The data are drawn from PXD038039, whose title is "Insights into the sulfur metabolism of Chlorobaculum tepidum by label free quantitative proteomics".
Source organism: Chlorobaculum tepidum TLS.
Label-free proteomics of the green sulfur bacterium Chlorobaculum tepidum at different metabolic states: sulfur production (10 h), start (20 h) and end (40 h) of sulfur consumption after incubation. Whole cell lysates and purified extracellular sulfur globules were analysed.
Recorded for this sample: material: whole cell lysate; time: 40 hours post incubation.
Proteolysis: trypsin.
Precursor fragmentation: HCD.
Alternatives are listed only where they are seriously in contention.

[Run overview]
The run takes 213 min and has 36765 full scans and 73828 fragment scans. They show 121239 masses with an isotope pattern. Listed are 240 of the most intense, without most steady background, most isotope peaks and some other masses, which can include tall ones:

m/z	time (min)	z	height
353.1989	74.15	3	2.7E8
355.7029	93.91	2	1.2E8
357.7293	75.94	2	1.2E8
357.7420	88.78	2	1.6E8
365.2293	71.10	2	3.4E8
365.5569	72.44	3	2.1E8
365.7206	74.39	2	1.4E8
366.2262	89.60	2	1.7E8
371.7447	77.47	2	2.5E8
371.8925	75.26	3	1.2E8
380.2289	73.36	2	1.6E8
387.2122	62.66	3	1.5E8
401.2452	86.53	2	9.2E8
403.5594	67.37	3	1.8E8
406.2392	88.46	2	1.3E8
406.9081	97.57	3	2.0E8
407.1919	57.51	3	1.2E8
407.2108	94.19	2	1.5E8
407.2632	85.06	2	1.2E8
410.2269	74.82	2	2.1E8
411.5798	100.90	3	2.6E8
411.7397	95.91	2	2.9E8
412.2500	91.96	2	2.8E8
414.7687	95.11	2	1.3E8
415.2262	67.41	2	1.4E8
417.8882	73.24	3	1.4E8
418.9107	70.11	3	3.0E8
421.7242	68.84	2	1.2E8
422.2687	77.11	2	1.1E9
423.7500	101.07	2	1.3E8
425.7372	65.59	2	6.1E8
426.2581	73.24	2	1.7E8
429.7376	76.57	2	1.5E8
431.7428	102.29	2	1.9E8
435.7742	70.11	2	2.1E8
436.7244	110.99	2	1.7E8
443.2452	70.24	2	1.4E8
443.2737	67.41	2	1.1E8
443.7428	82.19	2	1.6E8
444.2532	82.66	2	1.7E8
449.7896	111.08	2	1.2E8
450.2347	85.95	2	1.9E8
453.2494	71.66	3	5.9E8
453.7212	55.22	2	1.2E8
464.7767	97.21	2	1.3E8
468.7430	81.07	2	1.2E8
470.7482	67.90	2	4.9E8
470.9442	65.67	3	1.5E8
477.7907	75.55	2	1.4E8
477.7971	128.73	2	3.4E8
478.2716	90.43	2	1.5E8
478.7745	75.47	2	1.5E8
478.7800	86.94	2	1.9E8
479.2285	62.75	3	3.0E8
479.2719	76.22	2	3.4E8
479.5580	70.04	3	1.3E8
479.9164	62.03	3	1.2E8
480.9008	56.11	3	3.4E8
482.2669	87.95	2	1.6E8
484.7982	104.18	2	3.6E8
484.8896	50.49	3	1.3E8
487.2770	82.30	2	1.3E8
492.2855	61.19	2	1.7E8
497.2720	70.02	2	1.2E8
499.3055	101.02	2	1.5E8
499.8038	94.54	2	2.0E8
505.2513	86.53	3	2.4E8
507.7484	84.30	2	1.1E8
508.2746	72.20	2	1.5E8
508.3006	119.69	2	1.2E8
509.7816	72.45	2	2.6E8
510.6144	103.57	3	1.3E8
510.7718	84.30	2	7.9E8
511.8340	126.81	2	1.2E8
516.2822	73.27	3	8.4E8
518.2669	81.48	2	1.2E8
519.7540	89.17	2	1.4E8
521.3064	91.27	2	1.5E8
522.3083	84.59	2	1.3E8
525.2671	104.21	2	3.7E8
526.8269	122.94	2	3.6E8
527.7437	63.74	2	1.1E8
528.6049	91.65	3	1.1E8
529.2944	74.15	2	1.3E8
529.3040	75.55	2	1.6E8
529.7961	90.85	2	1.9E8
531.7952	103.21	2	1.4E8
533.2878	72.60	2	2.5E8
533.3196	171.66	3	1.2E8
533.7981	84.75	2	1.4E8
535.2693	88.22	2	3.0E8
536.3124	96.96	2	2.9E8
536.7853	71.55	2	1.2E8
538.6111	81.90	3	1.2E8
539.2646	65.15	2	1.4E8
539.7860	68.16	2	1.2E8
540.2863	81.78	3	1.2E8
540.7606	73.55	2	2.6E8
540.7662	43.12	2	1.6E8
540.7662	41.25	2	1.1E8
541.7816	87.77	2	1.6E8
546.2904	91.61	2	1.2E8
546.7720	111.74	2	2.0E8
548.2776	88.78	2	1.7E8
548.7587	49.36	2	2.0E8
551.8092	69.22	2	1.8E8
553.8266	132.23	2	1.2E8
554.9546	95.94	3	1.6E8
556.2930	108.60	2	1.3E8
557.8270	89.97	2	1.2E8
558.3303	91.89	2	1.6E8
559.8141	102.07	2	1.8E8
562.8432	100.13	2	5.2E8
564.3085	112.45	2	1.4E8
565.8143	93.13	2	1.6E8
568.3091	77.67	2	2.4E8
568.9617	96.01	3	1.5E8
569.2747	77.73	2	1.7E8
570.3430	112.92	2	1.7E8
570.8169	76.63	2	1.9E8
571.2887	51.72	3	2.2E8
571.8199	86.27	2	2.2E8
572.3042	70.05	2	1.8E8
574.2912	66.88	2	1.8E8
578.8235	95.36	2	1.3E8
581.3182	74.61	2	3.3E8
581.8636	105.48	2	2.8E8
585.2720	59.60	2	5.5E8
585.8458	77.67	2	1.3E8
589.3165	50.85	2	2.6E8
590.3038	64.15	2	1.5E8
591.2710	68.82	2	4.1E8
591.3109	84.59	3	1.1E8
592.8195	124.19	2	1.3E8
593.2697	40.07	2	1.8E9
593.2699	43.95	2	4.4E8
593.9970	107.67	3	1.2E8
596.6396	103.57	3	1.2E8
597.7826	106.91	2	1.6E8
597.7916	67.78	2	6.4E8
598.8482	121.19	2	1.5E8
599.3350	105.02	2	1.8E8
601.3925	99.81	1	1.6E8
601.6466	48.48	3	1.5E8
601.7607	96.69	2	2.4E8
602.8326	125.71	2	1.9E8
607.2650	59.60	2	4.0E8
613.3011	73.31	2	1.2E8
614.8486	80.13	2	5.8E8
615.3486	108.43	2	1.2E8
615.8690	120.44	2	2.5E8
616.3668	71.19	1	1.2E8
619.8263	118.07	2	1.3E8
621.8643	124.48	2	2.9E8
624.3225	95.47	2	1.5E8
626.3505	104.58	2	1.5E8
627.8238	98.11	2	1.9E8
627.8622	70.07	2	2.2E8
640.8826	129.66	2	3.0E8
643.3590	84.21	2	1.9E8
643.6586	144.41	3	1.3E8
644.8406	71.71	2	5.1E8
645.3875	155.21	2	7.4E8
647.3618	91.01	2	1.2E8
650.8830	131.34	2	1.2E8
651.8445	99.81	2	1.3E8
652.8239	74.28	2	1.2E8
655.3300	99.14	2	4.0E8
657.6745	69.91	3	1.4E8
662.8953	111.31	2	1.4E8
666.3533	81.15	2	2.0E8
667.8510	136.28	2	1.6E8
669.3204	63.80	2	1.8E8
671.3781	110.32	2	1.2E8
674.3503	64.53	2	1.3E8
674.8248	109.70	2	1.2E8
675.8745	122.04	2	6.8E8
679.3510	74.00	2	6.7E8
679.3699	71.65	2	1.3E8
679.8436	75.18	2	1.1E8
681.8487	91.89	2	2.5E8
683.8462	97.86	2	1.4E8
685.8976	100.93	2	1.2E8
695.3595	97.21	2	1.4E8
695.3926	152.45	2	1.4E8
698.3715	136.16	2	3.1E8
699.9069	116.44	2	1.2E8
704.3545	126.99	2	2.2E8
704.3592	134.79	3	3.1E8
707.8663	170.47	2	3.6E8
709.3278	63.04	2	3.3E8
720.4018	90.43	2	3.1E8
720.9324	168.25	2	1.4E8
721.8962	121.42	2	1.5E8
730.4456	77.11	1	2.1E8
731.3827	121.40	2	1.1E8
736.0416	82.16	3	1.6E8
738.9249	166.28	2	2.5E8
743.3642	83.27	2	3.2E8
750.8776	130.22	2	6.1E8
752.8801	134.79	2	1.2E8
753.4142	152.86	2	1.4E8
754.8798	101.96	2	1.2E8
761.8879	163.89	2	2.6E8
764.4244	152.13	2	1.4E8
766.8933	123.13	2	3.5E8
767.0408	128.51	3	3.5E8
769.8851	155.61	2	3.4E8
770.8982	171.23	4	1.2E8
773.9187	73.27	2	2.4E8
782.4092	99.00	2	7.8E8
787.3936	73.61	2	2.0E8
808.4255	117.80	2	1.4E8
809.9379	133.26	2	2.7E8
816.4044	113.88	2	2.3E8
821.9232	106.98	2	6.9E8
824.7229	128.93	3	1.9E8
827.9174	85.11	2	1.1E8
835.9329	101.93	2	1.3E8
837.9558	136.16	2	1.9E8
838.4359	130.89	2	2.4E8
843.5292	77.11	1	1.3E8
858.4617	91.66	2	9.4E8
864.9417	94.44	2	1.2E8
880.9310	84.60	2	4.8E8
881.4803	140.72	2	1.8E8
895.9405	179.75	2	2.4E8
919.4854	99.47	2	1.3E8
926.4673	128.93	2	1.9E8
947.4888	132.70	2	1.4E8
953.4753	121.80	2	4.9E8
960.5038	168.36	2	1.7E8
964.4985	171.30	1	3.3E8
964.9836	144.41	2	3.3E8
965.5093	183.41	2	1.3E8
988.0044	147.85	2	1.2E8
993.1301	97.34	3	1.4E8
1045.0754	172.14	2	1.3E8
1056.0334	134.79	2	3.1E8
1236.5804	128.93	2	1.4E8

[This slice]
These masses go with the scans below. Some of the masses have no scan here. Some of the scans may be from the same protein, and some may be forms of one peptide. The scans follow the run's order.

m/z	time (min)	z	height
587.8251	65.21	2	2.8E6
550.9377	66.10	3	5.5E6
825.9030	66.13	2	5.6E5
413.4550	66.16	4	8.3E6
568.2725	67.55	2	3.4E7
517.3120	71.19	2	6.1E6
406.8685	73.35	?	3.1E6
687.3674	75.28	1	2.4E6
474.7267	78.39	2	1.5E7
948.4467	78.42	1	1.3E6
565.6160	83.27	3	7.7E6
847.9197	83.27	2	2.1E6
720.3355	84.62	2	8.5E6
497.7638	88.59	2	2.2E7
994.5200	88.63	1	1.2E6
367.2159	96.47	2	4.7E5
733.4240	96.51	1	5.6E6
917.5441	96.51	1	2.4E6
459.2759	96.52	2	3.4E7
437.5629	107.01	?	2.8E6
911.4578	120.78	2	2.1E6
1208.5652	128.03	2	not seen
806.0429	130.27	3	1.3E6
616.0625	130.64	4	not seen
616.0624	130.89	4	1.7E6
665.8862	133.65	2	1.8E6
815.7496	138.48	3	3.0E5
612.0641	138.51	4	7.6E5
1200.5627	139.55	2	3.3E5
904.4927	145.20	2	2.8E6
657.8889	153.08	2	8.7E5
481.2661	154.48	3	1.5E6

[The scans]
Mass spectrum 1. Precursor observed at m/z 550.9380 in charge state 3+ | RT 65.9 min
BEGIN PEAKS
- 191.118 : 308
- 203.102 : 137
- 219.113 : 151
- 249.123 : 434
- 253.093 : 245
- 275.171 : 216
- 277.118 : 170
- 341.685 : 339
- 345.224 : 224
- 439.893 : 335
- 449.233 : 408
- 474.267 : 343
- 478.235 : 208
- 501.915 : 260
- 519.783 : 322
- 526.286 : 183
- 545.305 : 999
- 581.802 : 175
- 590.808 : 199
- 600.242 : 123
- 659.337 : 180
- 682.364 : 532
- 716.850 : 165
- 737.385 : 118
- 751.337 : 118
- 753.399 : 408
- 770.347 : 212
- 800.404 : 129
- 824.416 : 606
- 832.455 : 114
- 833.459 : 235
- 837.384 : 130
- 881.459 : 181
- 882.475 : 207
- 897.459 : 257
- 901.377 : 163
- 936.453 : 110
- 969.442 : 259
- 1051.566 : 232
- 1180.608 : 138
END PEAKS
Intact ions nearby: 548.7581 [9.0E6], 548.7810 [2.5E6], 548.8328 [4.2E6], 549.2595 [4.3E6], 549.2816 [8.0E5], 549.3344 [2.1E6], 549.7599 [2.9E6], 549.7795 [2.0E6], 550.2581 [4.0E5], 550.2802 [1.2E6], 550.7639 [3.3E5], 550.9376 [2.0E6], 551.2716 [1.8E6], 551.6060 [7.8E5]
Candidates:
1. FADHEGLQAHAEAVR, 0.99
Protein: Histidinol dehydrogenase (hisD, Q8KEY6)
Ions assigned:
BEGIN PEAKS
- 191.118 : 308 a2
- 203.102 : 137 ?
- 219.113 : 151 b2
- 249.123 : 434 ?
- 253.093 : 245 DH internal
- 275.171 : 216 ?
- 277.118 : 170 ?
- 341.685 : 339 y6++
- 345.224 : 224 y3
- 439.893 : 335 y12+++
- 449.233 : 408 ?
- 474.267 : 343 y4
- 478.235 : 208 y13+++
- 501.915 : 260 y14+++
- 519.783 : 322 ?
- 526.286 : 183 y10++
- 545.305 : 999 y5
- 581.802 : 175 y11-H2O++
- 590.808 : 199 y11++
- 600.242 : 123 b5
- 659.337 : 180 y12++
- 682.364 : 532 y6
- 716.850 : 165 y13++
- 737.385 : 118 ?
- 751.337 : 118 ?
- 753.399 : 408 y7
- 770.347 : 212 b7
- 800.404 : 129 ?
- 824.416 : 606 ?
- 832.455 : 114 ?
- 833.459 : 235 ?
- 837.384 : 130 ?
- 881.459 : 181 y8
- 882.475 : 207 ?
- 897.459 : 257 ?
- 901.377 : 163 ?
- 936.453 : 110 ?
- 969.442 : 259 b9
- 1051.566 : 232 y10
- 1180.608 : 138 y11
END PEAKS

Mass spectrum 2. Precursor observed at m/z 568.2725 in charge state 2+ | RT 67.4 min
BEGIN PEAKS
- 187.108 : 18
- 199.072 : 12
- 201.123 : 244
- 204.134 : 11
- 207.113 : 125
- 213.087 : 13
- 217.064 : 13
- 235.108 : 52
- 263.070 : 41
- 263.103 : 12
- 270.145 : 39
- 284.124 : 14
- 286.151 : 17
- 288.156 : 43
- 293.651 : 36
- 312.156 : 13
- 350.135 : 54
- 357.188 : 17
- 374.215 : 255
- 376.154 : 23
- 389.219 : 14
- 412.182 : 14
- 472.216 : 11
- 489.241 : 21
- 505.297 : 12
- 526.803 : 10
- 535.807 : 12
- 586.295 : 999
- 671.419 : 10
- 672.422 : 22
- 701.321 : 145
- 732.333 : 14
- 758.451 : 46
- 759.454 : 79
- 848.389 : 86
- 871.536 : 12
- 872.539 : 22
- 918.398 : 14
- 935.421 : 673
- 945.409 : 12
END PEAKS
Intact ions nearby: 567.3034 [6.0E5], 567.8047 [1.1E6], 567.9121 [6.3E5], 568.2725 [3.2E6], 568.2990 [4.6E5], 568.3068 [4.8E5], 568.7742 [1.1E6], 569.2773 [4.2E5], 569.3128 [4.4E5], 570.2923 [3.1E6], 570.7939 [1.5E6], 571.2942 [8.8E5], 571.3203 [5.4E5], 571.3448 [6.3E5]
Candidates:
1. TVSFDPDAQR, 0.99
Protein: Histidinol dehydrogenase (hisD, Q8KEY6)
Ions assigned:
BEGIN PEAKS
- 187.108 : 18 VS internal
- 199.072 : 12 ?
- 201.123 : 244 b2
- 204.134 : 11 ?
- 207.113 : 125 SF-CO internal
- 213.087 : 13 DP internal
- 217.064 : 13 ?
- 235.108 : 52 SF internal
- 263.070 : 41 ?
- 263.103 : 12 FD internal
- 270.145 : 39 b3-H2O
- 284.124 : 14 PDA internal
- 286.151 : 17 y2-NH3
- 288.156 : 43 b3
- 293.651 : 36 y5++
- 312.156 : 13 ?
- 350.135 : 54 SFD internal
- 357.188 : 17 y3-NH3
- 374.215 : 255 y3
- 376.154 : 23 ?
- 389.219 : 14 ?
- 412.182 : 14 PDAQ internal
- 472.216 : 11 y4-NH3
- 489.241 : 21 y4
- 505.297 : 12 ?
- 526.803 : 10 ?
- 535.807 : 12 ?
- 586.295 : 999 y5
- 671.419 : 10 ?
- 672.422 : 22 ?
- 701.321 : 145 y6
- 732.333 : 14 ?
- 758.451 : 46 ?
- 759.454 : 79 ?
- 848.389 : 86 y7
- 871.536 : 12 ?
- 872.539 : 22 ?
- 918.398 : 14 y8-NH3
- 935.421 : 673 y8
- 945.409 : 12 ?
END PEAKS

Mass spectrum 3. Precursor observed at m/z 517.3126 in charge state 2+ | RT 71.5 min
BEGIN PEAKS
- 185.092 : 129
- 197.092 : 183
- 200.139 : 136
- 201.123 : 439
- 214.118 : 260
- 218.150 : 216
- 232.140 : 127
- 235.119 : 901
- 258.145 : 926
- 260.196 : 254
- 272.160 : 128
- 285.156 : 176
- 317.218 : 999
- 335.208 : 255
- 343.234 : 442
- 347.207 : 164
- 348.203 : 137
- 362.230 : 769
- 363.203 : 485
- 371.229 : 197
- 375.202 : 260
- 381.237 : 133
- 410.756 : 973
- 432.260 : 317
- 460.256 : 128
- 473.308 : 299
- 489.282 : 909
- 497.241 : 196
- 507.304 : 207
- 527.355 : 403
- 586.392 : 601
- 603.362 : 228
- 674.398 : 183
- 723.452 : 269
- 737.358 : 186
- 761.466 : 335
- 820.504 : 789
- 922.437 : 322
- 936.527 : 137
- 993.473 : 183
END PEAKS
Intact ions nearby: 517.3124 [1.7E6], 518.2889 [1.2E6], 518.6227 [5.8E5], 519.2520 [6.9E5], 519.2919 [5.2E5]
Candidates:
1. VNPHILAAAK, 0.99
Protein: Histidinol dehydrogenase (hisD, Q8KEY6)
Ions assigned:
BEGIN PEAKS
- 185.092 : 129 ?
- 197.092 : 183 b2-NH3
- 200.139 : 136 y2-H2O
- 201.123 : 439 y2-NH3
- 214.118 : 260 b2
- 218.150 : 216 y2
- 232.140 : 127 ?
- 235.119 : 901 ?
- 258.145 : 926 ?
- 260.196 : 254 ?
- 272.160 : 128 y3-NH3
- 285.156 : 176 ?
- 317.218 : 999 ?
- 335.208 : 255 ?
- 343.234 : 442 ?
- 347.207 : 164 ?
- 348.203 : 137 PHI internal
- 362.230 : 769 y7++
- 363.203 : 485 ?
- 371.229 : 197 ?
- 375.202 : 260 ?
- 381.237 : 133 ?
- 410.756 : 973 y8++
- 432.260 : 317 ?
- 460.256 : 128 ?
- 473.308 : 299 y5
- 489.282 : 909 ?
- 497.241 : 196 ?
- 507.304 : 207 ?
- 527.355 : 403 ?
- 586.392 : 601 y6
- 603.362 : 228 PHILAA internal
- 674.398 : 183 b6
- 723.452 : 269 y7
- 737.358 : 186 ?
- 761.466 : 335 ?
- 820.504 : 789 y8
- 922.437 : 322 ?
- 936.527 : 137 ?
- 993.473 : 183 ?
END PEAKS

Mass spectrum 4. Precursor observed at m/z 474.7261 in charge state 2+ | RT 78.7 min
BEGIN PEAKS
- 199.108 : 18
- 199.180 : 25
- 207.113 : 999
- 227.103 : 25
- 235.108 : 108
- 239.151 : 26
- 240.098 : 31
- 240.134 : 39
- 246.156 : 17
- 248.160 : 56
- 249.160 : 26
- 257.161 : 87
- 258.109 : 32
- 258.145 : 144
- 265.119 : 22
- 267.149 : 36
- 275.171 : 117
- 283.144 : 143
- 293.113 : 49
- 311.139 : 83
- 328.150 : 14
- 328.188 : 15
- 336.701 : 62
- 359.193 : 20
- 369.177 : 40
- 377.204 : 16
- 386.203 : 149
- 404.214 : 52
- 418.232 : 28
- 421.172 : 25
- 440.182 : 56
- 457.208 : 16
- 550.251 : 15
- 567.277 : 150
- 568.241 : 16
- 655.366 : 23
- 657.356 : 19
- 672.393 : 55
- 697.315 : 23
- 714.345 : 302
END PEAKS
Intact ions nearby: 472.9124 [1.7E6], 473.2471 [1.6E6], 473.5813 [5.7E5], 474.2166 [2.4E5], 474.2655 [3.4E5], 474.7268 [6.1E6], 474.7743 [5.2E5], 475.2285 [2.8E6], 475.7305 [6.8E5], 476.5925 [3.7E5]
Candidates:
1. SFFYEQK, 0.99
Protein: Histidinol dehydrogenase (hisD, Q8KEY6)
Ions assigned:
BEGIN PEAKS
- 199.108 : 18 ?
- 199.180 : 25 ?
- 207.113 : 999 a2
- 227.103 : 25 ?
- 235.108 : 108 b2
- 239.151 : 26 ?
- 240.098 : 31 EQ-H2O internal
- 240.134 : 39 ?
- 246.156 : 17 ?
- 248.160 : 56 ?
- 249.160 : 26 ?
- 257.161 : 87 y2-H2O
- 258.109 : 32 EQ internal
- 258.145 : 144 y2-NH3
- 265.119 : 22 YE-CO internal
- 267.149 : 36 ?
- 275.171 : 117 y2
- 283.144 : 143 FY-CO internal
- 293.113 : 49 YE internal
- 311.139 : 83 FY internal
- 328.150 : 14 ?
- 328.188 : 15 ?
- 336.701 : 62 ?
- 359.193 : 20 ?
- 369.177 : 40 ?
- 377.204 : 16 ?
- 386.203 : 149 y3-H2O
- 404.214 : 52 y3
- 418.232 : 28 ?
- 421.172 : 25 YEQ internal
- 440.182 : 56 FYE internal
- 457.208 : 16 ?
- 550.251 : 15 y4-NH3
- 567.277 : 150 y4
- 568.241 : 16 FYEQ internal
- 655.366 : 23 ?
- 657.356 : 19 ?
- 672.393 : 55 ?
- 697.315 : 23 y5-NH3
- 714.345 : 302 y5
END PEAKS

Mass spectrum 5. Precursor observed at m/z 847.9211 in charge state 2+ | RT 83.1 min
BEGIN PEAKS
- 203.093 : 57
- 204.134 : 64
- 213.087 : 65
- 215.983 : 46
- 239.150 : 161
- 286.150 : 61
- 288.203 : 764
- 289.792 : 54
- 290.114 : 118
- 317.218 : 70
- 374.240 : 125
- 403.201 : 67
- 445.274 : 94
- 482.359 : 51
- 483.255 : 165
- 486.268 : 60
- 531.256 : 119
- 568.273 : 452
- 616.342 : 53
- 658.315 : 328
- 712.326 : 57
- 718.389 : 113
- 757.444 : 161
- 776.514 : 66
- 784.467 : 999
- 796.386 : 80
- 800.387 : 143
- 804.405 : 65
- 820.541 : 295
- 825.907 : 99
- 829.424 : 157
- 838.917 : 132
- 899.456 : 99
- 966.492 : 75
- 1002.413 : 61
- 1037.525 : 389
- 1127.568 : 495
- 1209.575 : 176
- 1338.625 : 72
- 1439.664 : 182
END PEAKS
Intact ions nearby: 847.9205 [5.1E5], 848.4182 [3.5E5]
Candidates:
1. VRTEGDAAVLDYTER, 0.99
Protein: Histidinol dehydrogenase (hisD, Q8KEY6)
Ions assigned:
BEGIN PEAKS
- 203.093 : 57 ?
- 204.134 : 64 ?
- 213.087 : 65 ?
- 215.983 : 46 ?
- 239.150 : 161 b2-NH3
- 286.150 : 61 y2-H2O
- 288.203 : 764 ?
- 289.792 : 54 ?
- 290.114 : 118 ?
- 317.218 : 70 ?
- 374.240 : 125 ?
- 403.201 : 67 ?
- 445.274 : 94 ?
- 482.359 : 51 ?
- 483.255 : 165 ?
- 486.268 : 60 b4
- 531.256 : 119 ?
- 568.273 : 452 y4
- 616.342 : 53 ?
- 658.315 : 328 b6
- 712.326 : 57 b7-NH3
- 718.389 : 113 ?
- 757.444 : 161 ?
- 776.514 : 66 ?
- 784.467 : 999 ?
- 796.386 : 80 y6
- 800.387 : 143 b8
- 804.405 : 65 ?
- 820.541 : 295 ?
- 825.907 : 99 ?
- 829.424 : 157 ?
- 838.917 : 132 p-H2O++
- 899.456 : 99 b9
- 966.492 : 75 y8
- 1002.413 : 61 ?
- 1037.525 : 389 y9
- 1127.568 : 495 b11
- 1209.575 : 176 y11
- 1338.625 : 72 y12
- 1439.664 : 182 y13
END PEAKS

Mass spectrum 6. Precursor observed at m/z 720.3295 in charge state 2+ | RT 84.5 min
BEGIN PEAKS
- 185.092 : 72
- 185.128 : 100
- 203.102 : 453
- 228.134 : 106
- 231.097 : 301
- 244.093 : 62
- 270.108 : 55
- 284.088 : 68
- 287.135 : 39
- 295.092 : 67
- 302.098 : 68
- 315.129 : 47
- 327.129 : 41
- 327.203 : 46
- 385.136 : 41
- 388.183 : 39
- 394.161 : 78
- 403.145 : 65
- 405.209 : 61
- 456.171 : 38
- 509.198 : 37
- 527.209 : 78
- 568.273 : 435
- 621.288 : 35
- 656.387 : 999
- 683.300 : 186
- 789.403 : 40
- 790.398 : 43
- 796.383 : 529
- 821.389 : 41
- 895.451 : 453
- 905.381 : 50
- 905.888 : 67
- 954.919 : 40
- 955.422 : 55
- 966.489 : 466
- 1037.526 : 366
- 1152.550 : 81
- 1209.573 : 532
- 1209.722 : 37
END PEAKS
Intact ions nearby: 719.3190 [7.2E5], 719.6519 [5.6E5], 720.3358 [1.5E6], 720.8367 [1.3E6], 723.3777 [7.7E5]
Compared with scan 5, the neutral mass is about 255.18 Da lighter. Recurring here: scan 5's y4, y6, y8, y9 and y11.
Candidates:
1. TEGDAAVLDYTER, 0.90
Protein: Histidinol dehydrogenase (hisD, Q8KEY6)
Ions assigned:
BEGIN PEAKS
- 185.092 : 72 ?
- 185.128 : 100 ?
- 203.102 : 453 a2
- 228.134 : 106 ?
- 231.097 : 301 b2
- 244.093 : 62 GDA internal
- 270.108 : 55 b3-H2O
- 284.088 : 68 EGD-H2O internal
- 287.135 : 39 y2-NH3
- 295.092 : 67 ?
- 302.098 : 68 EGD internal
- 315.129 : 47 GDAA internal
- 327.129 : 41 ?
- 327.203 : 46 ?
- 385.136 : 41 b4-H2O
- 388.183 : 39 y3-NH3
- 394.161 : 78 YTE internal
- 403.145 : 65 b4
- 405.209 : 61 y3
- 456.171 : 38 b5-H2O
- 509.198 : 37 ?
- 527.209 : 78 b6-H2O
- 568.273 : 435 y4
- 621.288 : 35 ?
- 656.387 : 999 ?
- 683.300 : 186 y5
- 789.403 : 40 ?
- 790.398 : 43 ?
- 796.383 : 529 y6
- 821.389 : 41 ?
- 895.451 : 453 y7
- 905.381 : 50 ?
- 905.888 : 67 ?
- 954.919 : 40 ?
- 955.422 : 55 ?
- 966.489 : 466 y8
- 1037.526 : 366 y9
- 1152.550 : 81 y10
- 1209.573 : 532 y11
- 1209.722 : 37 ?
END PEAKS

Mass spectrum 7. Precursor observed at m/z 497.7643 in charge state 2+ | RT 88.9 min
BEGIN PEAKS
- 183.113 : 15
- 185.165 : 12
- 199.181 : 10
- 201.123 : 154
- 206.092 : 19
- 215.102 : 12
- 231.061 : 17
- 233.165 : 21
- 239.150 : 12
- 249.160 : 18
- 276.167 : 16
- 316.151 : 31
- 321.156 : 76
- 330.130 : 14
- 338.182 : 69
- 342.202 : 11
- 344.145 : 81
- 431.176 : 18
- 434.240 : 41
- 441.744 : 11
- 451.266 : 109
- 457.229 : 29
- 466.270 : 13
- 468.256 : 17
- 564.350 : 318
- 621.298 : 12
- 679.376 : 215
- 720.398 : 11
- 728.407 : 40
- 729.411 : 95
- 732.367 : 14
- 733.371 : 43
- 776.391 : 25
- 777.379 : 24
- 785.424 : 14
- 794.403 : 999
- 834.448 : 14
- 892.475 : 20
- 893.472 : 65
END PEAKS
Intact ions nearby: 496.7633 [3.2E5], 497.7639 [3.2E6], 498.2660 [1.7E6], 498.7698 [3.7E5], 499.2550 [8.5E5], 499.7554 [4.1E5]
Candidates:
1. TVDDILYR, 0.99
Protein: Histidinol dehydrogenase (hisD, Q8KEY6)
Ions assigned:
BEGIN PEAKS
- 183.113 : 15 b2-H2O
- 185.165 : 12 ?
- 199.181 : 10 ?
- 201.123 : 154 b2
- 206.092 : 19 ?
- 215.102 : 12 VD internal
- 231.061 : 17 DD internal
- 233.165 : 21 ?
- 239.150 : 12 ?
- 249.160 : 18 ?
- 276.167 : 16 ?
- 316.151 : 31 b3
- 321.156 : 76 y2-NH3
- 330.130 : 14 VDD internal
- 338.182 : 69 y2
- 342.202 : 11 DIL internal
- 344.145 : 81 DDI internal
- 431.176 : 18 b4
- 434.240 : 41 y3-NH3
- 441.744 : 11 ?
- 451.266 : 109 y3
- 457.229 : 29 DDIL internal
- 466.270 : 13 ?
- 468.256 : 17 ?
- 564.350 : 318 y4
- 621.298 : 12 ?
- 679.376 : 215 y5
- 720.398 : 11 ?
- 728.407 : 40 ?
- 729.411 : 95 ?
- 732.367 : 14 ?
- 733.371 : 43 ?
- 776.391 : 25 y6-H2O
- 777.379 : 24 y6-NH3
- 785.424 : 14 ?
- 794.403 : 999 y6
- 834.448 : 14 ?
- 892.475 : 20 ?
- 893.472 : 65 y7
END PEAKS

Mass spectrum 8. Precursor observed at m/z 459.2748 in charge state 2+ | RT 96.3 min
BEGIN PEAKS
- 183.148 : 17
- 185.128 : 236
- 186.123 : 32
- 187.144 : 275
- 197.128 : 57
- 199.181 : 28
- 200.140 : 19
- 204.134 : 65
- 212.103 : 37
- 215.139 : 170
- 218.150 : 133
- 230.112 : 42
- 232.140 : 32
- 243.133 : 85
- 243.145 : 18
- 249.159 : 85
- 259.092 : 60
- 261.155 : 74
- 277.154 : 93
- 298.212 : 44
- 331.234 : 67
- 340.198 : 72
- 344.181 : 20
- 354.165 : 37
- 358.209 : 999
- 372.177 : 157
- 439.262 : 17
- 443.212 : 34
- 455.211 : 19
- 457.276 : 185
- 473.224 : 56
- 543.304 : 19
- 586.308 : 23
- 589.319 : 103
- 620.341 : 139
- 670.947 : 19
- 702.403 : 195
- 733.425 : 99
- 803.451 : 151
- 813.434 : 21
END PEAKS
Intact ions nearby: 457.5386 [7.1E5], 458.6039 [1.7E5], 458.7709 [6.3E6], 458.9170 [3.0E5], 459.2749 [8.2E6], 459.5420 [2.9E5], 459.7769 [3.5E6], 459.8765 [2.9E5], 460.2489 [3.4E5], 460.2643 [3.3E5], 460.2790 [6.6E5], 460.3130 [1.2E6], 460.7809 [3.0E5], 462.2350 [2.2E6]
Candidates:
1. ALLYVPGGK, 0.99
Protein: Histidinol dehydrogenase (hisD, Q8KEY6)
Ions assigned:
BEGIN PEAKS
- 183.148 : 17 ?
- 185.128 : 236 b2
- 186.123 : 32 y2-H2O
- 187.144 : 275 ?
- 197.128 : 57 VP internal
- 199.181 : 28 ?
- 200.140 : 19 ?
- 204.134 : 65 y2
- 212.103 : 37 PGG internal
- 215.139 : 170 ?
- 218.150 : 133 ?
- 230.112 : 42 ?
- 232.140 : 32 ?
- 243.133 : 85 ?
- 243.145 : 18 y3-H2O
- 249.159 : 85 LY-CO internal
- 259.092 : 60 ?
- 261.155 : 74 y3
- 277.154 : 93 LY internal
- 298.212 : 44 b3
- 331.234 : 67 ?
- 340.198 : 72 y4-H2O
- 344.181 : 20 ?
- 354.165 : 37 ?
- 358.209 : 999 y4
- 372.177 : 157 ?
- 439.262 : 17 ?
- 443.212 : 34 ?
- 455.211 : 19 ?
- 457.276 : 185 y5
- 473.224 : 56 ?
- 543.304 : 19 ?
- 586.308 : 23 ?
- 589.319 : 103 ?
- 620.341 : 139 y6
- 670.947 : 19 ?
- 702.403 : 195 ?
- 733.425 : 99 y7
- 803.451 : 151 ?
- 813.434 : 21 ?
END PEAKS
Looks chimeric with: LTLEEIAK/2 at m/z 458.77, with b2 215.139, y2 218.150, y3 331.234, b5 586.308, y5 589.319, y6 702.403, y7 803.451

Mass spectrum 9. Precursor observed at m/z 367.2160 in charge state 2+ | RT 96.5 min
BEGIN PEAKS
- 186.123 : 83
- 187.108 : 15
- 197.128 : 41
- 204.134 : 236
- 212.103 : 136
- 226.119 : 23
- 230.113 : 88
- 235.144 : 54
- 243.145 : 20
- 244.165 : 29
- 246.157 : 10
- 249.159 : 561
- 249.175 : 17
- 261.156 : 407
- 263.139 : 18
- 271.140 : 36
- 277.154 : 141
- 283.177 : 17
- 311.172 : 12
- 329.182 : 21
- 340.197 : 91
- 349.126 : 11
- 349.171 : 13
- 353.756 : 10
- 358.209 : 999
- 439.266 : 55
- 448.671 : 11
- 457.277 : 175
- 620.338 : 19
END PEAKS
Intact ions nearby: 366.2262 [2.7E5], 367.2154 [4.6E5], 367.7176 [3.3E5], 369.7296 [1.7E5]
Compared with scan 8, this peptide measures about 184.12 Da lighter. The peaks in common include that scan's y2, y3, y4, y5 and y6.
Candidates:
1. LYVPGGK, 0.99
Protein: Histidinol dehydrogenase (hisD, Q8KEY6)
Ions assigned:
BEGIN PEAKS
- 186.123 : 83 y2-H2O
- 187.108 : 15 y2-NH3
- 197.128 : 41 VP internal
- 204.134 : 236 y2
- 212.103 : 136 PGG internal
- 226.119 : 23 ?
- 230.113 : 88 ?
- 235.144 : 54 YV-CO internal
- 243.145 : 20 y3-H2O
- 244.165 : 29 ?
- 246.157 : 10 ?
- 249.159 : 561 a2
- 249.175 : 17 ?
- 261.156 : 407 y3
- 263.139 : 18 YV internal
- 271.140 : 36 ?
- 277.154 : 141 b2
- 283.177 : 17 ?
- 311.172 : 12 VPGG internal
- 329.182 : 21 ?
- 340.197 : 91 y4-H2O
- 349.126 : 11 ?
- 349.171 : 13 ?
- 353.756 : 10 ?
- 358.209 : 999 y4
- 439.266 : 55 ?
- 448.671 : 11 ?
- 457.277 : 175 y5
- 620.338 : 19 y6
END PEAKS

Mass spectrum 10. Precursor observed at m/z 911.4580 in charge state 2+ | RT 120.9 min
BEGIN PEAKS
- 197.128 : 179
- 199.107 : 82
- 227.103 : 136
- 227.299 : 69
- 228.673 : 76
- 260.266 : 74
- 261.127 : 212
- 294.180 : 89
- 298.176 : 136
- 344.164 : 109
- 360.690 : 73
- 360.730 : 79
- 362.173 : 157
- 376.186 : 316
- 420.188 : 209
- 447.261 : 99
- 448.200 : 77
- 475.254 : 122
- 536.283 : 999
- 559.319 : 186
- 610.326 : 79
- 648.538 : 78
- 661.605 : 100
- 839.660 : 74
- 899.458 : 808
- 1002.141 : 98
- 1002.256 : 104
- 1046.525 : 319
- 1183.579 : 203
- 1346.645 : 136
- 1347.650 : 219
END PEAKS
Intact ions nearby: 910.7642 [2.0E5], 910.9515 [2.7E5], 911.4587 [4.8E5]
Candidates:
1. M[Oxidation]LTIYHFPQDEAALR isolated at M+1, 0.99
Protein: Histidinol dehydrogenase (hisD, Q8KEY6)
Ions assigned:
BEGIN PEAKS
- 197.128 : 179 b2-CH4SO
- 199.107 : 82 ?
- 227.103 : 136 ?
- 227.299 : 69 ?
- 228.673 : 76 ?
- 260.266 : 74 ?
- 261.127 : 212 b2
- 294.180 : 89 ?
- 298.176 : 136 b3-CH4SO
- 344.164 : 109 b3-H2O
- 360.690 : 73 ?
- 360.730 : 79 ?
- 362.173 : 157 b3
- 376.186 : 316 ?
- 420.188 : 209 ?
- 447.261 : 99 a4
- 448.200 : 77 YHF internal
- 475.254 : 122 b4
- 536.283 : 999 ?
- 559.319 : 186 y5
- 610.326 : 79 ?
- 648.538 : 78 ?
- 661.605 : 100 ?
- 839.660 : 74 ?
- 899.458 : 808 y8
- 1002.141 : 98 ?
- 1002.256 : 104 ?
- 1046.525 : 319 y9
- 1183.579 : 203 y10
- 1346.645 : 136 y11
- 1347.650 : 219 y11 M+1
END PEAKS

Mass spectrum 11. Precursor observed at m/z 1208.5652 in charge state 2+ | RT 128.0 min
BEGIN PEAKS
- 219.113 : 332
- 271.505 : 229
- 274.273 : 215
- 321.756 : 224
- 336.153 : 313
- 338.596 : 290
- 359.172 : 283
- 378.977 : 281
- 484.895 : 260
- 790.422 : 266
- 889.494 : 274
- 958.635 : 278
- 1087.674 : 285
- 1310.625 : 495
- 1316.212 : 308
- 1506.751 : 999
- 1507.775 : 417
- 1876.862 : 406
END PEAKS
Candidates:
1. AFASVGM[Oxidation]DDPVEYEVRPNYLQ, 0.90
Protein: 7-cyano-7-deazaguanine synthase (queC, Q8KF00)
Ions assigned:
BEGIN PEAKS
- 219.113 : 332 b2
- 271.505 : 229 ?
- 274.273 : 215 ?
- 321.756 : 224 ?
- 336.153 : 313 ?
- 338.596 : 290 ?
- 359.172 : 283 b4-H2O
- 378.977 : 281 ?
- 484.895 : 260 ?
- 790.422 : 266 y6
- 889.494 : 274 y7
- 958.635 : 278 ?
- 1087.674 : 285 ?
- 1310.625 : 495 y10
- 1316.212 : 308 ?
- 1506.751 : 999 y12
- 1507.775 : 417 ?
- 1876.862 : 406 y16-CH4SO
END PEAKS

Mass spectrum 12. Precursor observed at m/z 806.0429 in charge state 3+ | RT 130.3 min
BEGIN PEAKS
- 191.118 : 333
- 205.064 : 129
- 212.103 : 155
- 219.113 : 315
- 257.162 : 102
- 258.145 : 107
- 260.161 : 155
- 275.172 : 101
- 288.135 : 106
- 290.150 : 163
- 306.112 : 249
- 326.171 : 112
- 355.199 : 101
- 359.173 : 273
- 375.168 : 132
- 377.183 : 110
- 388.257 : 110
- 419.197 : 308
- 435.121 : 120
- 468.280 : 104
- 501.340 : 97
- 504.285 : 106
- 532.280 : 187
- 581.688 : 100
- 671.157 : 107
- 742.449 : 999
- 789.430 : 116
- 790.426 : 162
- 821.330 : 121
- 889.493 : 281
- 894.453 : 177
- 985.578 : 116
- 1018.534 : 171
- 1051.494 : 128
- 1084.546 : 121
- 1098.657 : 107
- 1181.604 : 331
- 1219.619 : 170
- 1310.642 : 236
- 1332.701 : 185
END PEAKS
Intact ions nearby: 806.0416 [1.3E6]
Same neutral mass as scan 11, in a different charge state, but 2 min later. The peaks in common include scan 11's b2, y6, y7 and y10.
Candidates:
1. AFASVGM[Oxidation]DDPVEYEVRPNYLQ, 0.90
Protein: 7-cyano-7-deazaguanine synthase (queC, Q8KF00)
Ions assigned:
BEGIN PEAKS
- 191.118 : 333 a2
- 205.064 : 129 ?
- 212.103 : 155 ?
- 219.113 : 315 b2
- 257.162 : 102 ?
- 258.145 : 107 ASV internal
- 260.161 : 155 y2
- 275.172 : 101 ?
- 288.135 : 106 ?
- 290.150 : 163 b3
- 306.112 : 249 ?
- 326.171 : 112 PVE internal
- 355.199 : 101 ?
- 359.173 : 273 b4-H2O
- 375.168 : 132 PNY internal
- 377.183 : 110 b4
- 388.257 : 110 ?
- 419.197 : 308 ?
- 435.121 : 120 GM[Oxidation]DD internal
- 468.280 : 104 ?
- 501.340 : 97 ?
- 504.285 : 106 ?
- 532.280 : 187 ?
- 581.688 : 100 ?
- 671.157 : 107 ?
- 742.449 : 999 ?
- 789.430 : 116 ?
- 790.426 : 162 y6
- 821.330 : 121 ?
- 889.493 : 281 y7
- 894.453 : 177 ?
- 985.578 : 116 ?
- 1018.534 : 171 y8
- 1051.494 : 128 ?
- 1084.546 : 121 ?
- 1098.657 : 107 ?
- 1181.604 : 331 y9
- 1219.619 : 170 ?
- 1310.642 : 236 y10
- 1332.701 : 185 ?
END PEAKS

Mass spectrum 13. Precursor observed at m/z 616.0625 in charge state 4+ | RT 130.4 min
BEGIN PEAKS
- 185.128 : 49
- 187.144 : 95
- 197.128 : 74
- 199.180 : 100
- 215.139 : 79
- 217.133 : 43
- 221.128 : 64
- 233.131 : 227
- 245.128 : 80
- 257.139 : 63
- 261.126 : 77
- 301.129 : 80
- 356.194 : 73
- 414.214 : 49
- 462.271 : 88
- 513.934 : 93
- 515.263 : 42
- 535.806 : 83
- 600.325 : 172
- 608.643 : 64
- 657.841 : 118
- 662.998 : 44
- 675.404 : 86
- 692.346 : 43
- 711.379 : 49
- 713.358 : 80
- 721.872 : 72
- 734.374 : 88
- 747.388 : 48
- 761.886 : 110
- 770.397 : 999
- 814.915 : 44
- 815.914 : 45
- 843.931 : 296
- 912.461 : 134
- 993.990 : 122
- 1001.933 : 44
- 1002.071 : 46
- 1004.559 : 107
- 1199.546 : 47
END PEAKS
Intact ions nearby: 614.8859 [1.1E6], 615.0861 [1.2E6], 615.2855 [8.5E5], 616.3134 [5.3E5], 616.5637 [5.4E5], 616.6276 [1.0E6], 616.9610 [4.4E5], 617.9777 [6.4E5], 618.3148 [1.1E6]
Candidates:
1. M[Oxidation]LTIYHFPQDEAALREQLNR, 0.90
Protein: Histidinol dehydrogenase (hisD, Q8KEY6)
Ions assigned:
BEGIN PEAKS
- 185.128 : 49 AL internal
- 187.144 : 95 LT-CO internal
- 197.128 : 74 b2-CH4SO
- 199.180 : 100 ?
- 215.139 : 79 LT internal
- 217.133 : 43 FP-CO internal
- 221.128 : 64 ?
- 233.131 : 227 a2
- 245.128 : 80 FP internal
- 257.139 : 63 ?
- 261.126 : 77 b2
- 301.129 : 80 YH internal
- 356.194 : 73 QLN internal
- 414.214 : 49 IYH internal
- 462.271 : 88 ?
- 513.934 : 93 y13+++
- 515.263 : 42 TIYH internal
- 535.806 : 83 y9++
- 600.325 : 172 y10++
- 608.643 : 64 y15+++
- 657.841 : 118 y11++
- 662.998 : 44 y16+++
- 675.404 : 86 ?
- 692.346 : 43 ?
- 711.379 : 49 b6-CH4SO
- 713.358 : 80 y12-NH3++
- 721.872 : 72 y12++
- 734.374 : 88 y18+++
- 747.388 : 48 ?
- 761.886 : 110 y13-NH3++
- 770.397 : 999 y13++
- 814.915 : 44 ?
- 815.914 : 45 ?
- 843.931 : 296 y14++
- 912.461 : 134 y15++
- 993.990 : 122 y16++
- 1001.933 : 44 ?
- 1002.071 : 46 ?
- 1004.559 : 107 ?
- 1199.546 : 47 ?
END PEAKS

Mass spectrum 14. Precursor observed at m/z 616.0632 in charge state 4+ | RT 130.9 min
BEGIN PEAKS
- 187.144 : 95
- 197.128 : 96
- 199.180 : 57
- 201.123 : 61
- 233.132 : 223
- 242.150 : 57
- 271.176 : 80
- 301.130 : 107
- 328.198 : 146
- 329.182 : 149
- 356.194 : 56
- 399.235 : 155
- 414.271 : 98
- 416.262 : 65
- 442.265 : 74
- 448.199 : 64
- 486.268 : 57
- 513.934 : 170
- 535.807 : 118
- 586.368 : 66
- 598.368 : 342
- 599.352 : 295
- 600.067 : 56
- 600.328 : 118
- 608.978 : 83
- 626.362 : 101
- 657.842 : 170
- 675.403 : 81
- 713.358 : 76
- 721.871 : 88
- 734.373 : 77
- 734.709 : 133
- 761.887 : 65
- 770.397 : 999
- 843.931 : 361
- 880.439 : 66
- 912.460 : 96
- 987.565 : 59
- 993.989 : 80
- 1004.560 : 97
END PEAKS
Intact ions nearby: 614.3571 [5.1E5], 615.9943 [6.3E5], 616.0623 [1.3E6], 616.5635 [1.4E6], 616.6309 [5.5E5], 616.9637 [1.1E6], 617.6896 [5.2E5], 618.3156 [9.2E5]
The same precursor as scan 13. Recurring here: that scan's y11++, y12++, y13++, y13+++, y14++, y15++, y16++ and y18+++.
Candidates:
1. M[Oxidation]LTIYHFPQDEAALREQLNR, 0.90
Protein: Histidinol dehydrogenase (hisD, Q8KEY6)
Ions assigned:
BEGIN PEAKS
- 187.144 : 95 ?
- 197.128 : 96 b2-CH4SO
- 199.180 : 57 ?
- 201.123 : 61 ?
- 233.132 : 223 a2
- 242.150 : 57 QL internal
- 271.176 : 80 ?
- 301.130 : 107 YH internal
- 328.198 : 146 ?
- 329.182 : 149 ?
- 356.194 : 56 QLN internal
- 399.235 : 155 LRE internal
- 414.271 : 98 ?
- 416.262 : 65 ?
- 442.265 : 74 ?
- 448.199 : 64 YHF internal
- 486.268 : 57 ?
- 513.934 : 170 y13+++
- 535.807 : 118 y9++
- 586.368 : 66 ?
- 598.368 : 342 ?
- 599.352 : 295 ?
- 600.067 : 56 p-CH4SO++++
- 600.328 : 118 y10++
- 608.978 : 83 ?
- 626.362 : 101 ?
- 657.842 : 170 y11++
- 675.403 : 81 ?
- 713.358 : 76 y12-NH3++
- 721.871 : 88 y12++
- 734.373 : 77 y18+++
- 734.709 : 133 y18+++ M+1
- 761.887 : 65 y13-NH3++
- 770.397 : 999 y13++
- 843.931 : 361 y14++
- 880.439 : 66 ?
- 912.460 : 96 y15++
- 987.565 : 59 ?
- 993.989 : 80 y16++
- 1004.560 : 97 ?
END PEAKS

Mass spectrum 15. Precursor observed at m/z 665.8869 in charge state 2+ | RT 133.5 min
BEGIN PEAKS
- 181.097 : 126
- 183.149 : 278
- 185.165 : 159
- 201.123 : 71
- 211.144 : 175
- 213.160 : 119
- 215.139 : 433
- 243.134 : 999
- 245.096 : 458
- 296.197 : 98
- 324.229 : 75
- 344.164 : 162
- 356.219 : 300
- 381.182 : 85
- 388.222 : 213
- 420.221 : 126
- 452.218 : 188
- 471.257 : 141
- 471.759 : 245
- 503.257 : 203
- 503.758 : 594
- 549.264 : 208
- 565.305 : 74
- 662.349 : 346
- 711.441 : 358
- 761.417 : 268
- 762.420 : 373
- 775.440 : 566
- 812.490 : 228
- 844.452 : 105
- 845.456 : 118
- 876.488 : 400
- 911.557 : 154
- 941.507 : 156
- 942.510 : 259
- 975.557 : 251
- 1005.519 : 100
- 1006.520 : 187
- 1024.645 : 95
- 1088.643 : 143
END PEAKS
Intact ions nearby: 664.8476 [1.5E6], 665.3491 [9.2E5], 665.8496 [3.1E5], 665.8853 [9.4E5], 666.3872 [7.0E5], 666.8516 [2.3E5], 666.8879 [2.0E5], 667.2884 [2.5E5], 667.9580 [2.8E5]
Candidates:
1. IEIVTPLIAM[Oxidation]SK, 0.99
Protein: 7-cyano-7-deazaguanine synthase (queC, Q8KF00)
Ions assigned:
BEGIN PEAKS
- 181.097 : 126 ?
- 183.149 : 278 ?
- 185.165 : 159 ?
- 201.123 : 71 ?
- 211.144 : 175 ?
- 213.160 : 119 ?
- 215.139 : 433 a2
- 243.134 : 999 b2
- 245.096 : 458 ?
- 296.197 : 98 ?
- 324.229 : 75 PLI internal
- 344.164 : 162 ?
- 356.219 : 300 b3
- 381.182 : 85 y3
- 388.222 : 213 y7++
- 420.221 : 126 ?
- 452.218 : 188 y4
- 471.257 : 141 ?
- 471.759 : 245 ?
- 503.257 : 203 ?
- 503.758 : 594 ?
- 549.264 : 208 ?
- 565.305 : 74 y5
- 662.349 : 346 ?
- 711.441 : 358 y7-CH4SO
- 761.417 : 268 ?
- 762.420 : 373 ?
- 775.440 : 566 y7
- 812.490 : 228 y8-CH4SO
- 844.452 : 105 ?
- 845.456 : 118 ?
- 876.488 : 400 y8
- 911.557 : 154 y9-CH4SO
- 941.507 : 156 ?
- 942.510 : 259 ?
- 975.557 : 251 y9
- 1005.519 : 100 ?
- 1006.520 : 187 ?
- 1024.645 : 95 y10-CH4SO
- 1088.643 : 143 y10
END PEAKS

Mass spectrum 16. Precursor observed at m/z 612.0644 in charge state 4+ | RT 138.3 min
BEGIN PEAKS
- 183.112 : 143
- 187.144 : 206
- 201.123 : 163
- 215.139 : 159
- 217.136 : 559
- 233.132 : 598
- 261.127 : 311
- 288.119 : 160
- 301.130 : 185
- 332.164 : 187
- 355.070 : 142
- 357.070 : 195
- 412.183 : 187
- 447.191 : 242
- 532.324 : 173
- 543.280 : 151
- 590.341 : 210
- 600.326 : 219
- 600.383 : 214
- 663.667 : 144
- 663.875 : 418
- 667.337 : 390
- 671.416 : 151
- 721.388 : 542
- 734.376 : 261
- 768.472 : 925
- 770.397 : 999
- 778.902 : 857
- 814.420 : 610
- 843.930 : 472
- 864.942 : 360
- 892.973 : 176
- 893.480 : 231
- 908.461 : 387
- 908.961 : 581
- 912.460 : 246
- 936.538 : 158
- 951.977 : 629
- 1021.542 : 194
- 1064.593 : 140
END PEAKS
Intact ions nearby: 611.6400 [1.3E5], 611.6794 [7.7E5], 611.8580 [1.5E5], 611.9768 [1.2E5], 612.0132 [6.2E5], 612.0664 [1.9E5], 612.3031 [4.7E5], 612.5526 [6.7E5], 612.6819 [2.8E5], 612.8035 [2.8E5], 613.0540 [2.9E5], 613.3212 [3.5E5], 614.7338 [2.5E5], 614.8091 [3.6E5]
Against scan 13, this peptide measures about 15.99 Da lighter. Recurring here: scan 13's y10++, y13++, y14++, y15++ and y18+++.
Candidates:
1. MLTIYHFPQDEAALREQLNR, 0.90
Protein: Histidinol dehydrogenase (hisD, Q8KEY6)
Ions assigned:
BEGIN PEAKS
- 183.112 : 143 ?
- 187.144 : 206 ?
- 201.123 : 163 ?
- 215.139 : 159 ?
- 217.136 : 559 a2
- 233.132 : 598 ?
- 261.127 : 311 ?
- 288.119 : 160 ?
- 301.130 : 185 ?
- 332.164 : 187 ?
- 355.070 : 142 ?
- 357.070 : 195 ?
- 412.183 : 187 ?
- 447.191 : 242 ?
- 532.324 : 173 ?
- 543.280 : 151 ?
- 590.341 : 210 ?
- 600.326 : 219 y10++
- 600.383 : 214 ?
- 663.667 : 144 ?
- 663.875 : 418 ?
- 667.337 : 390 ?
- 671.416 : 151 ?
- 721.388 : 542 ?
- 734.376 : 261 y18+++
- 768.472 : 925 ?
- 770.397 : 999 y13++
- 778.902 : 857 ?
- 814.420 : 610 ?
- 843.930 : 472 y14++
- 864.942 : 360 ?
- 892.973 : 176 ?
- 893.480 : 231 ?
- 908.461 : 387 ?
- 908.961 : 581 ?
- 912.460 : 246 y15++
- 936.538 : 158 ?
- 951.977 : 629 ?
- 1021.542 : 194 ?
- 1064.593 : 140 ?
END PEAKS
Looks chimeric with: M[Oxidation]LADPSSTADDFSRPGHIFPLR/4 at m/z 612.30, with b2 261.127, b3 332.164, b4 447.191, y4 532.324, y8 936.538

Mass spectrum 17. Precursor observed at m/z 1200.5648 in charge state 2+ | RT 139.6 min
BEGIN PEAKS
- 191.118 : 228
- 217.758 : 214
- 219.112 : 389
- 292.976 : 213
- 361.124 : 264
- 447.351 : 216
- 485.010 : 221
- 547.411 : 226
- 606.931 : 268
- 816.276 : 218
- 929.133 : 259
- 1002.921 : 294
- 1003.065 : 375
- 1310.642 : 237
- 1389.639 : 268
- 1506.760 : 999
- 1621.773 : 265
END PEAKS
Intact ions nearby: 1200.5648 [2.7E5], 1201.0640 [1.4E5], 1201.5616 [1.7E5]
Relative to scan 11, the neutral mass is about 16.00 Da lighter. Shared peaks include scan 11's b2, y10 and y12.
Candidates:
1. AFASVGMDDPVEYEVRPNYLQ, 0.60
Protein: 7-cyano-7-deazaguanine synthase (queC, Q8KF00), if the peptide is right
Ions assigned:
BEGIN PEAKS
- 191.118 : 228 a2
- 217.758 : 214 ?
- 219.112 : 389 b2
- 292.976 : 213 ?
- 361.124 : 264 ?
- 447.351 : 216 ?
- 485.010 : 221 ?
- 547.411 : 226 ?
- 606.931 : 268 ?
- 816.276 : 218 ?
- 929.133 : 259 ?
- 1002.921 : 294 ?
- 1003.065 : 375 ?
- 1310.642 : 237 y10
- 1389.639 : 268 ?
- 1506.760 : 999 y12
- 1621.773 : 265 y13
END PEAKS

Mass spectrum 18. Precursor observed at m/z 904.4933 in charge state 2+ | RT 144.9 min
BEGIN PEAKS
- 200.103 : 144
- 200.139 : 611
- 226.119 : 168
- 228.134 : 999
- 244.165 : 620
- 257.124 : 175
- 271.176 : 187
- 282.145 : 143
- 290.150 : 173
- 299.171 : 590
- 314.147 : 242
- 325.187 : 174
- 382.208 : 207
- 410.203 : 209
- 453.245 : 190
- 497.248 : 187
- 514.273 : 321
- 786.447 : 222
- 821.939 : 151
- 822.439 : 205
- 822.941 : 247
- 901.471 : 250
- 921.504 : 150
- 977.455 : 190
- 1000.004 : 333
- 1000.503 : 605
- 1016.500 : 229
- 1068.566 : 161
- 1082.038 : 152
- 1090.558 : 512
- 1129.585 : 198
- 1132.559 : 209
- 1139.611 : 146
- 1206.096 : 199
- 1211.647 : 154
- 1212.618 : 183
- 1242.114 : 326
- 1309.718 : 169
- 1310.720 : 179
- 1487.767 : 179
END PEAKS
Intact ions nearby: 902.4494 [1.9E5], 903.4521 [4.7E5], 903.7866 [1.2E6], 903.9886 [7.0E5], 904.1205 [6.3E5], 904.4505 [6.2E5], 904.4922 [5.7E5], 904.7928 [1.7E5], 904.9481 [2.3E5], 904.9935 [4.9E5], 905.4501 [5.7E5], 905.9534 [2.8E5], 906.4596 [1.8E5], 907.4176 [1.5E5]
Candidates:
1. LGGAQAVAAFAYGTATIPK isolated at M+1, 0.90
Protein: Histidinol dehydrogenase (hisD, Q8KEY6)
Ions assigned:
BEGIN PEAKS
- 200.103 : 144 ?
- 200.139 : 611 a3
- 226.119 : 168 ?
- 228.134 : 999 b3
- 244.165 : 620 y2
- 257.124 : 175 GAQ internal
- 271.176 : 187 a4
- 282.145 : 143 ?
- 290.150 : 173 AAF internal
- 299.171 : 590 b4
- 314.147 : 242 GGAQ internal
- 325.187 : 174 ?
- 382.208 : 207 ?
- 410.203 : 209 b5-NH3
- 453.245 : 190 ?
- 497.248 : 187 ?
- 514.273 : 321 ?
- 786.447 : 222 ?
- 821.939 : 151 ?
- 822.439 : 205 ?
- 822.941 : 247 ?
- 901.471 : 250 ?
- 921.504 : 150 y9
- 977.455 : 190 ?
- 1000.004 : 333 ?
- 1000.503 : 605 ?
- 1016.500 : 229 ?
- 1068.566 : 161 y10
- 1082.038 : 152 ?
- 1090.558 : 512 ?
- 1129.585 : 198 ?
- 1132.559 : 209 ?
- 1139.611 : 146 y11
- 1206.096 : 199 ?
- 1211.647 : 154 ?
- 1212.618 : 183 ?
- 1242.114 : 326 ?
- 1309.718 : 169 y13
- 1310.720 : 179 y13 M+1
- 1487.767 : 179 ?
END PEAKS

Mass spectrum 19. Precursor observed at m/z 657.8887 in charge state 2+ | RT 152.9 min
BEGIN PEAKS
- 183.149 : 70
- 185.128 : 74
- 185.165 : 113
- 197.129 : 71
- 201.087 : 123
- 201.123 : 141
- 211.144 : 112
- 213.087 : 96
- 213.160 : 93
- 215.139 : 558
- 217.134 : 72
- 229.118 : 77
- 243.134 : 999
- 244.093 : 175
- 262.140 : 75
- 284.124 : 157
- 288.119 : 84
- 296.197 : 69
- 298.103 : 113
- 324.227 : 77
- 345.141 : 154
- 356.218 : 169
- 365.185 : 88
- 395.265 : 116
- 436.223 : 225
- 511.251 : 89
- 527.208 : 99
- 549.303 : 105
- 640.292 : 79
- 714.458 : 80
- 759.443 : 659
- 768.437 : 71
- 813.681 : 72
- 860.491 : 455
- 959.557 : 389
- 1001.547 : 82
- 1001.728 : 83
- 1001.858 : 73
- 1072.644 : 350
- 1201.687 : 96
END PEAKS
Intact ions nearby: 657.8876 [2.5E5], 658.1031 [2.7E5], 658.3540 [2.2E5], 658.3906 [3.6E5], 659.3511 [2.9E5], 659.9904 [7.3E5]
Against scan 15, this peptide measures about 16.00 Da lighter. Shared peaks include that scan's b2 and b3. Shifted by that mass: that scan's y3 to 365.185, y4 to 436.223, y5 to 549.303, y7 to 759.443, y8 to 860.491.
Candidates:
1. IEIVTPLIAMSK, 0.99
Protein: 7-cyano-7-deazaguanine synthase (queC, Q8KF00)
Ions assigned:
BEGIN PEAKS
- 183.149 : 70 PL-CO internal
- 185.128 : 74 IA internal
- 185.165 : 113 IV-CO internal
- 197.129 : 71 ?
- 201.087 : 123 ?
- 201.123 : 141 VT internal
- 211.144 : 112 PL internal
- 213.087 : 96 ?
- 213.160 : 93 IV internal
- 215.139 : 558 a2
- 217.134 : 72 ?
- 229.118 : 77 ?
- 243.134 : 999 b2
- 244.093 : 175 ?
- 262.140 : 75 ?
- 284.124 : 157 ?
- 288.119 : 84 ?
- 296.197 : 69 ?
- 298.103 : 113 ?
- 324.227 : 77 PLI internal
- 345.141 : 154 ?
- 356.218 : 169 b3
- 365.185 : 88 y3
- 395.265 : 116 PLIA internal
- 436.223 : 225 y4
- 511.251 : 89 ?
- 527.208 : 99 ?
- 549.303 : 105 y5
- 640.292 : 79 ?
- 714.458 : 80 ?
- 759.443 : 659 y7
- 768.437 : 71 ?
- 813.681 : 72 ?
- 860.491 : 455 y8
- 959.557 : 389 y9
- 1001.547 : 82 ?
- 1001.728 : 83 ?
- 1001.858 : 73 ?
- 1072.644 : 350 y10
- 1201.687 : 96 y11
END PEAKS

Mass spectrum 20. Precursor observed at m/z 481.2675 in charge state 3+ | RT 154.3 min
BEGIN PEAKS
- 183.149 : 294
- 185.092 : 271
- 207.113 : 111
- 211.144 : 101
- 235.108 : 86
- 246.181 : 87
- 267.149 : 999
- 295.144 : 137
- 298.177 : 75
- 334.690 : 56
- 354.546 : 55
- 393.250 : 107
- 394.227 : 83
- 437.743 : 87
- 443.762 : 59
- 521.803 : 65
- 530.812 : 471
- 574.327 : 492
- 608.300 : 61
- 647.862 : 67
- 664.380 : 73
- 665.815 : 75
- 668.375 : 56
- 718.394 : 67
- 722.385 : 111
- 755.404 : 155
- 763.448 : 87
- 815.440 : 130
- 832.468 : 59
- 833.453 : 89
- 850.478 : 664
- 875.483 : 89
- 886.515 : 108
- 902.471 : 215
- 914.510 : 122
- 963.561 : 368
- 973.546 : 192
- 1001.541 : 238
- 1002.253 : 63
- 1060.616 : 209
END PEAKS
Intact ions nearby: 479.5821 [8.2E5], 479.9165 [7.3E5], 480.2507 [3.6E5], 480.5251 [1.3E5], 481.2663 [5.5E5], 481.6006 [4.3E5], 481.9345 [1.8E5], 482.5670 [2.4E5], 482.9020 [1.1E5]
Candidates:
1. FFSPLSVRDFVK, 0.99
Protein: Histidinol dehydrogenase (hisD, Q8KEY6)
Ions assigned:
BEGIN PEAKS
- 183.149 : 294 PL-CO internal
- 185.092 : 271 SP internal
- 207.113 : 111 FS-CO internal
- 211.144 : 101 PL internal
- 235.108 : 86 FS internal
- 246.181 : 87 y2
- 267.149 : 999 a2
- 295.144 : 137 b2
- 298.177 : 75 SPL internal
- 334.690 : 56 ?
- 354.546 : 55 ?
- 393.250 : 107 y3
- 394.227 : 83 ?
- 437.743 : 87 ?
- 443.762 : 59 ?
- 521.803 : 65 y9-H2O++
- 530.812 : 471 y9++
- 574.327 : 492 y10++
- 608.300 : 61 ?
- 647.862 : 67 y11++
- 664.380 : 73 y5
- 665.815 : 75 ?
- 668.375 : 56 PLSVRD internal
- 718.394 : 67 ?
- 722.385 : 111 ?
- 755.404 : 155 ?
- 763.448 : 87 y6
- 815.440 : 130 ?
- 832.468 : 59 y7-H2O
- 833.453 : 89 y7-NH3
- 850.478 : 664 y7
- 875.483 : 89 ?
- 886.515 : 108 ?
- 902.471 : 215 ?
- 914.510 : 122 ?
- 963.561 : 368 y8
- 973.546 : 192 ?
- 1001.541 : 238 ?
- 1002.253 : 63 ?
- 1060.616 : 209 y9
END PEAKS

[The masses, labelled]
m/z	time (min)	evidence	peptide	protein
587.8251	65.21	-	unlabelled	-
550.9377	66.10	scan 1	FADHEGLQAHAEAVR	hisD
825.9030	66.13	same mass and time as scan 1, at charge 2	FADHEGLQAHAEAVR	hisD
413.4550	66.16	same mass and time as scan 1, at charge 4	FADHEGLQAHAEAVR	hisD
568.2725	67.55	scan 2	TVSFDPDAQR	hisD
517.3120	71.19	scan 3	VNPHILAAAK	hisD
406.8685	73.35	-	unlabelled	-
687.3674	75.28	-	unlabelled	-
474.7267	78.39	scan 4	SFFYEQK	hisD
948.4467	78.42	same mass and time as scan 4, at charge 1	SFFYEQK	hisD
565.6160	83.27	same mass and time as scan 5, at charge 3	VRTEGDAAVLDYTER	hisD
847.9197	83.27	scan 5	VRTEGDAAVLDYTER	hisD
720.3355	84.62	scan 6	TEGDAAVLDYTER	hisD
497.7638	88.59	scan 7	TVDDILYR	hisD
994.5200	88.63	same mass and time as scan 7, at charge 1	TVDDILYR	hisD
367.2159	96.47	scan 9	LYVPGGK	hisD
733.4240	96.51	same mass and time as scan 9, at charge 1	LYVPGGK	hisD
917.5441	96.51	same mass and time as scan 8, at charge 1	ALLYVPGGK	hisD
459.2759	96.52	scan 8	ALLYVPGGK	hisD
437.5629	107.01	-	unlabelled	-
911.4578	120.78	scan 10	M[Oxidation]LTIYHFPQDEAALR isolated at M+1	hisD
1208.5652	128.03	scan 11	AFASVGM[Oxidation]DDPVEYEVRPNYLQ	queC
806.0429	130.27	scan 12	AFASVGM[Oxidation]DDPVEYEVRPNYLQ	queC
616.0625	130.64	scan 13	M[Oxidation]LTIYHFPQDEAALREQLNR	hisD
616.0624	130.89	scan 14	M[Oxidation]LTIYHFPQDEAALREQLNR	hisD
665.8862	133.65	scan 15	IEIVTPLIAM[Oxidation]SK	queC
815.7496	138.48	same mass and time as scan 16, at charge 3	MLTIYHFPQDEAALREQLNR	hisD
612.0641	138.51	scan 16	MLTIYHFPQDEAALREQLNR	hisD
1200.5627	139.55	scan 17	AFASVGMDDPVEYEVRPNYLQ (uncertain)	queC, if the peptide is right
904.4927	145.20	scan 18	LGGAQAVAAFAYGTATIPK isolated at M+1	hisD
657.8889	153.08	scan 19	IEIVTPLIAMSK	queC
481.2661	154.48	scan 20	FFSPLSVRDFVK	hisD

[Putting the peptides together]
- Scans 1, 2, 3, 4, 5, 6, 7, 8, 9, 10, 13, 14, 16, 18 and 20: 13 peptides of Histidinol dehydrogenase (hisD, Q8KEY6). These scans cover residues 1-53, 102-108, 123-131, 165-174, 184-202, 375-386 and 408-422 of its 428 residues.
- Scans 11, 12, 15 and 19: 2 peptides of 7-cyano-7-deazaguanine synthase (queC, Q8KF00). These scans cover residues 156-167 and 207-227 of its 227 residues. Scan 17 may belong here too.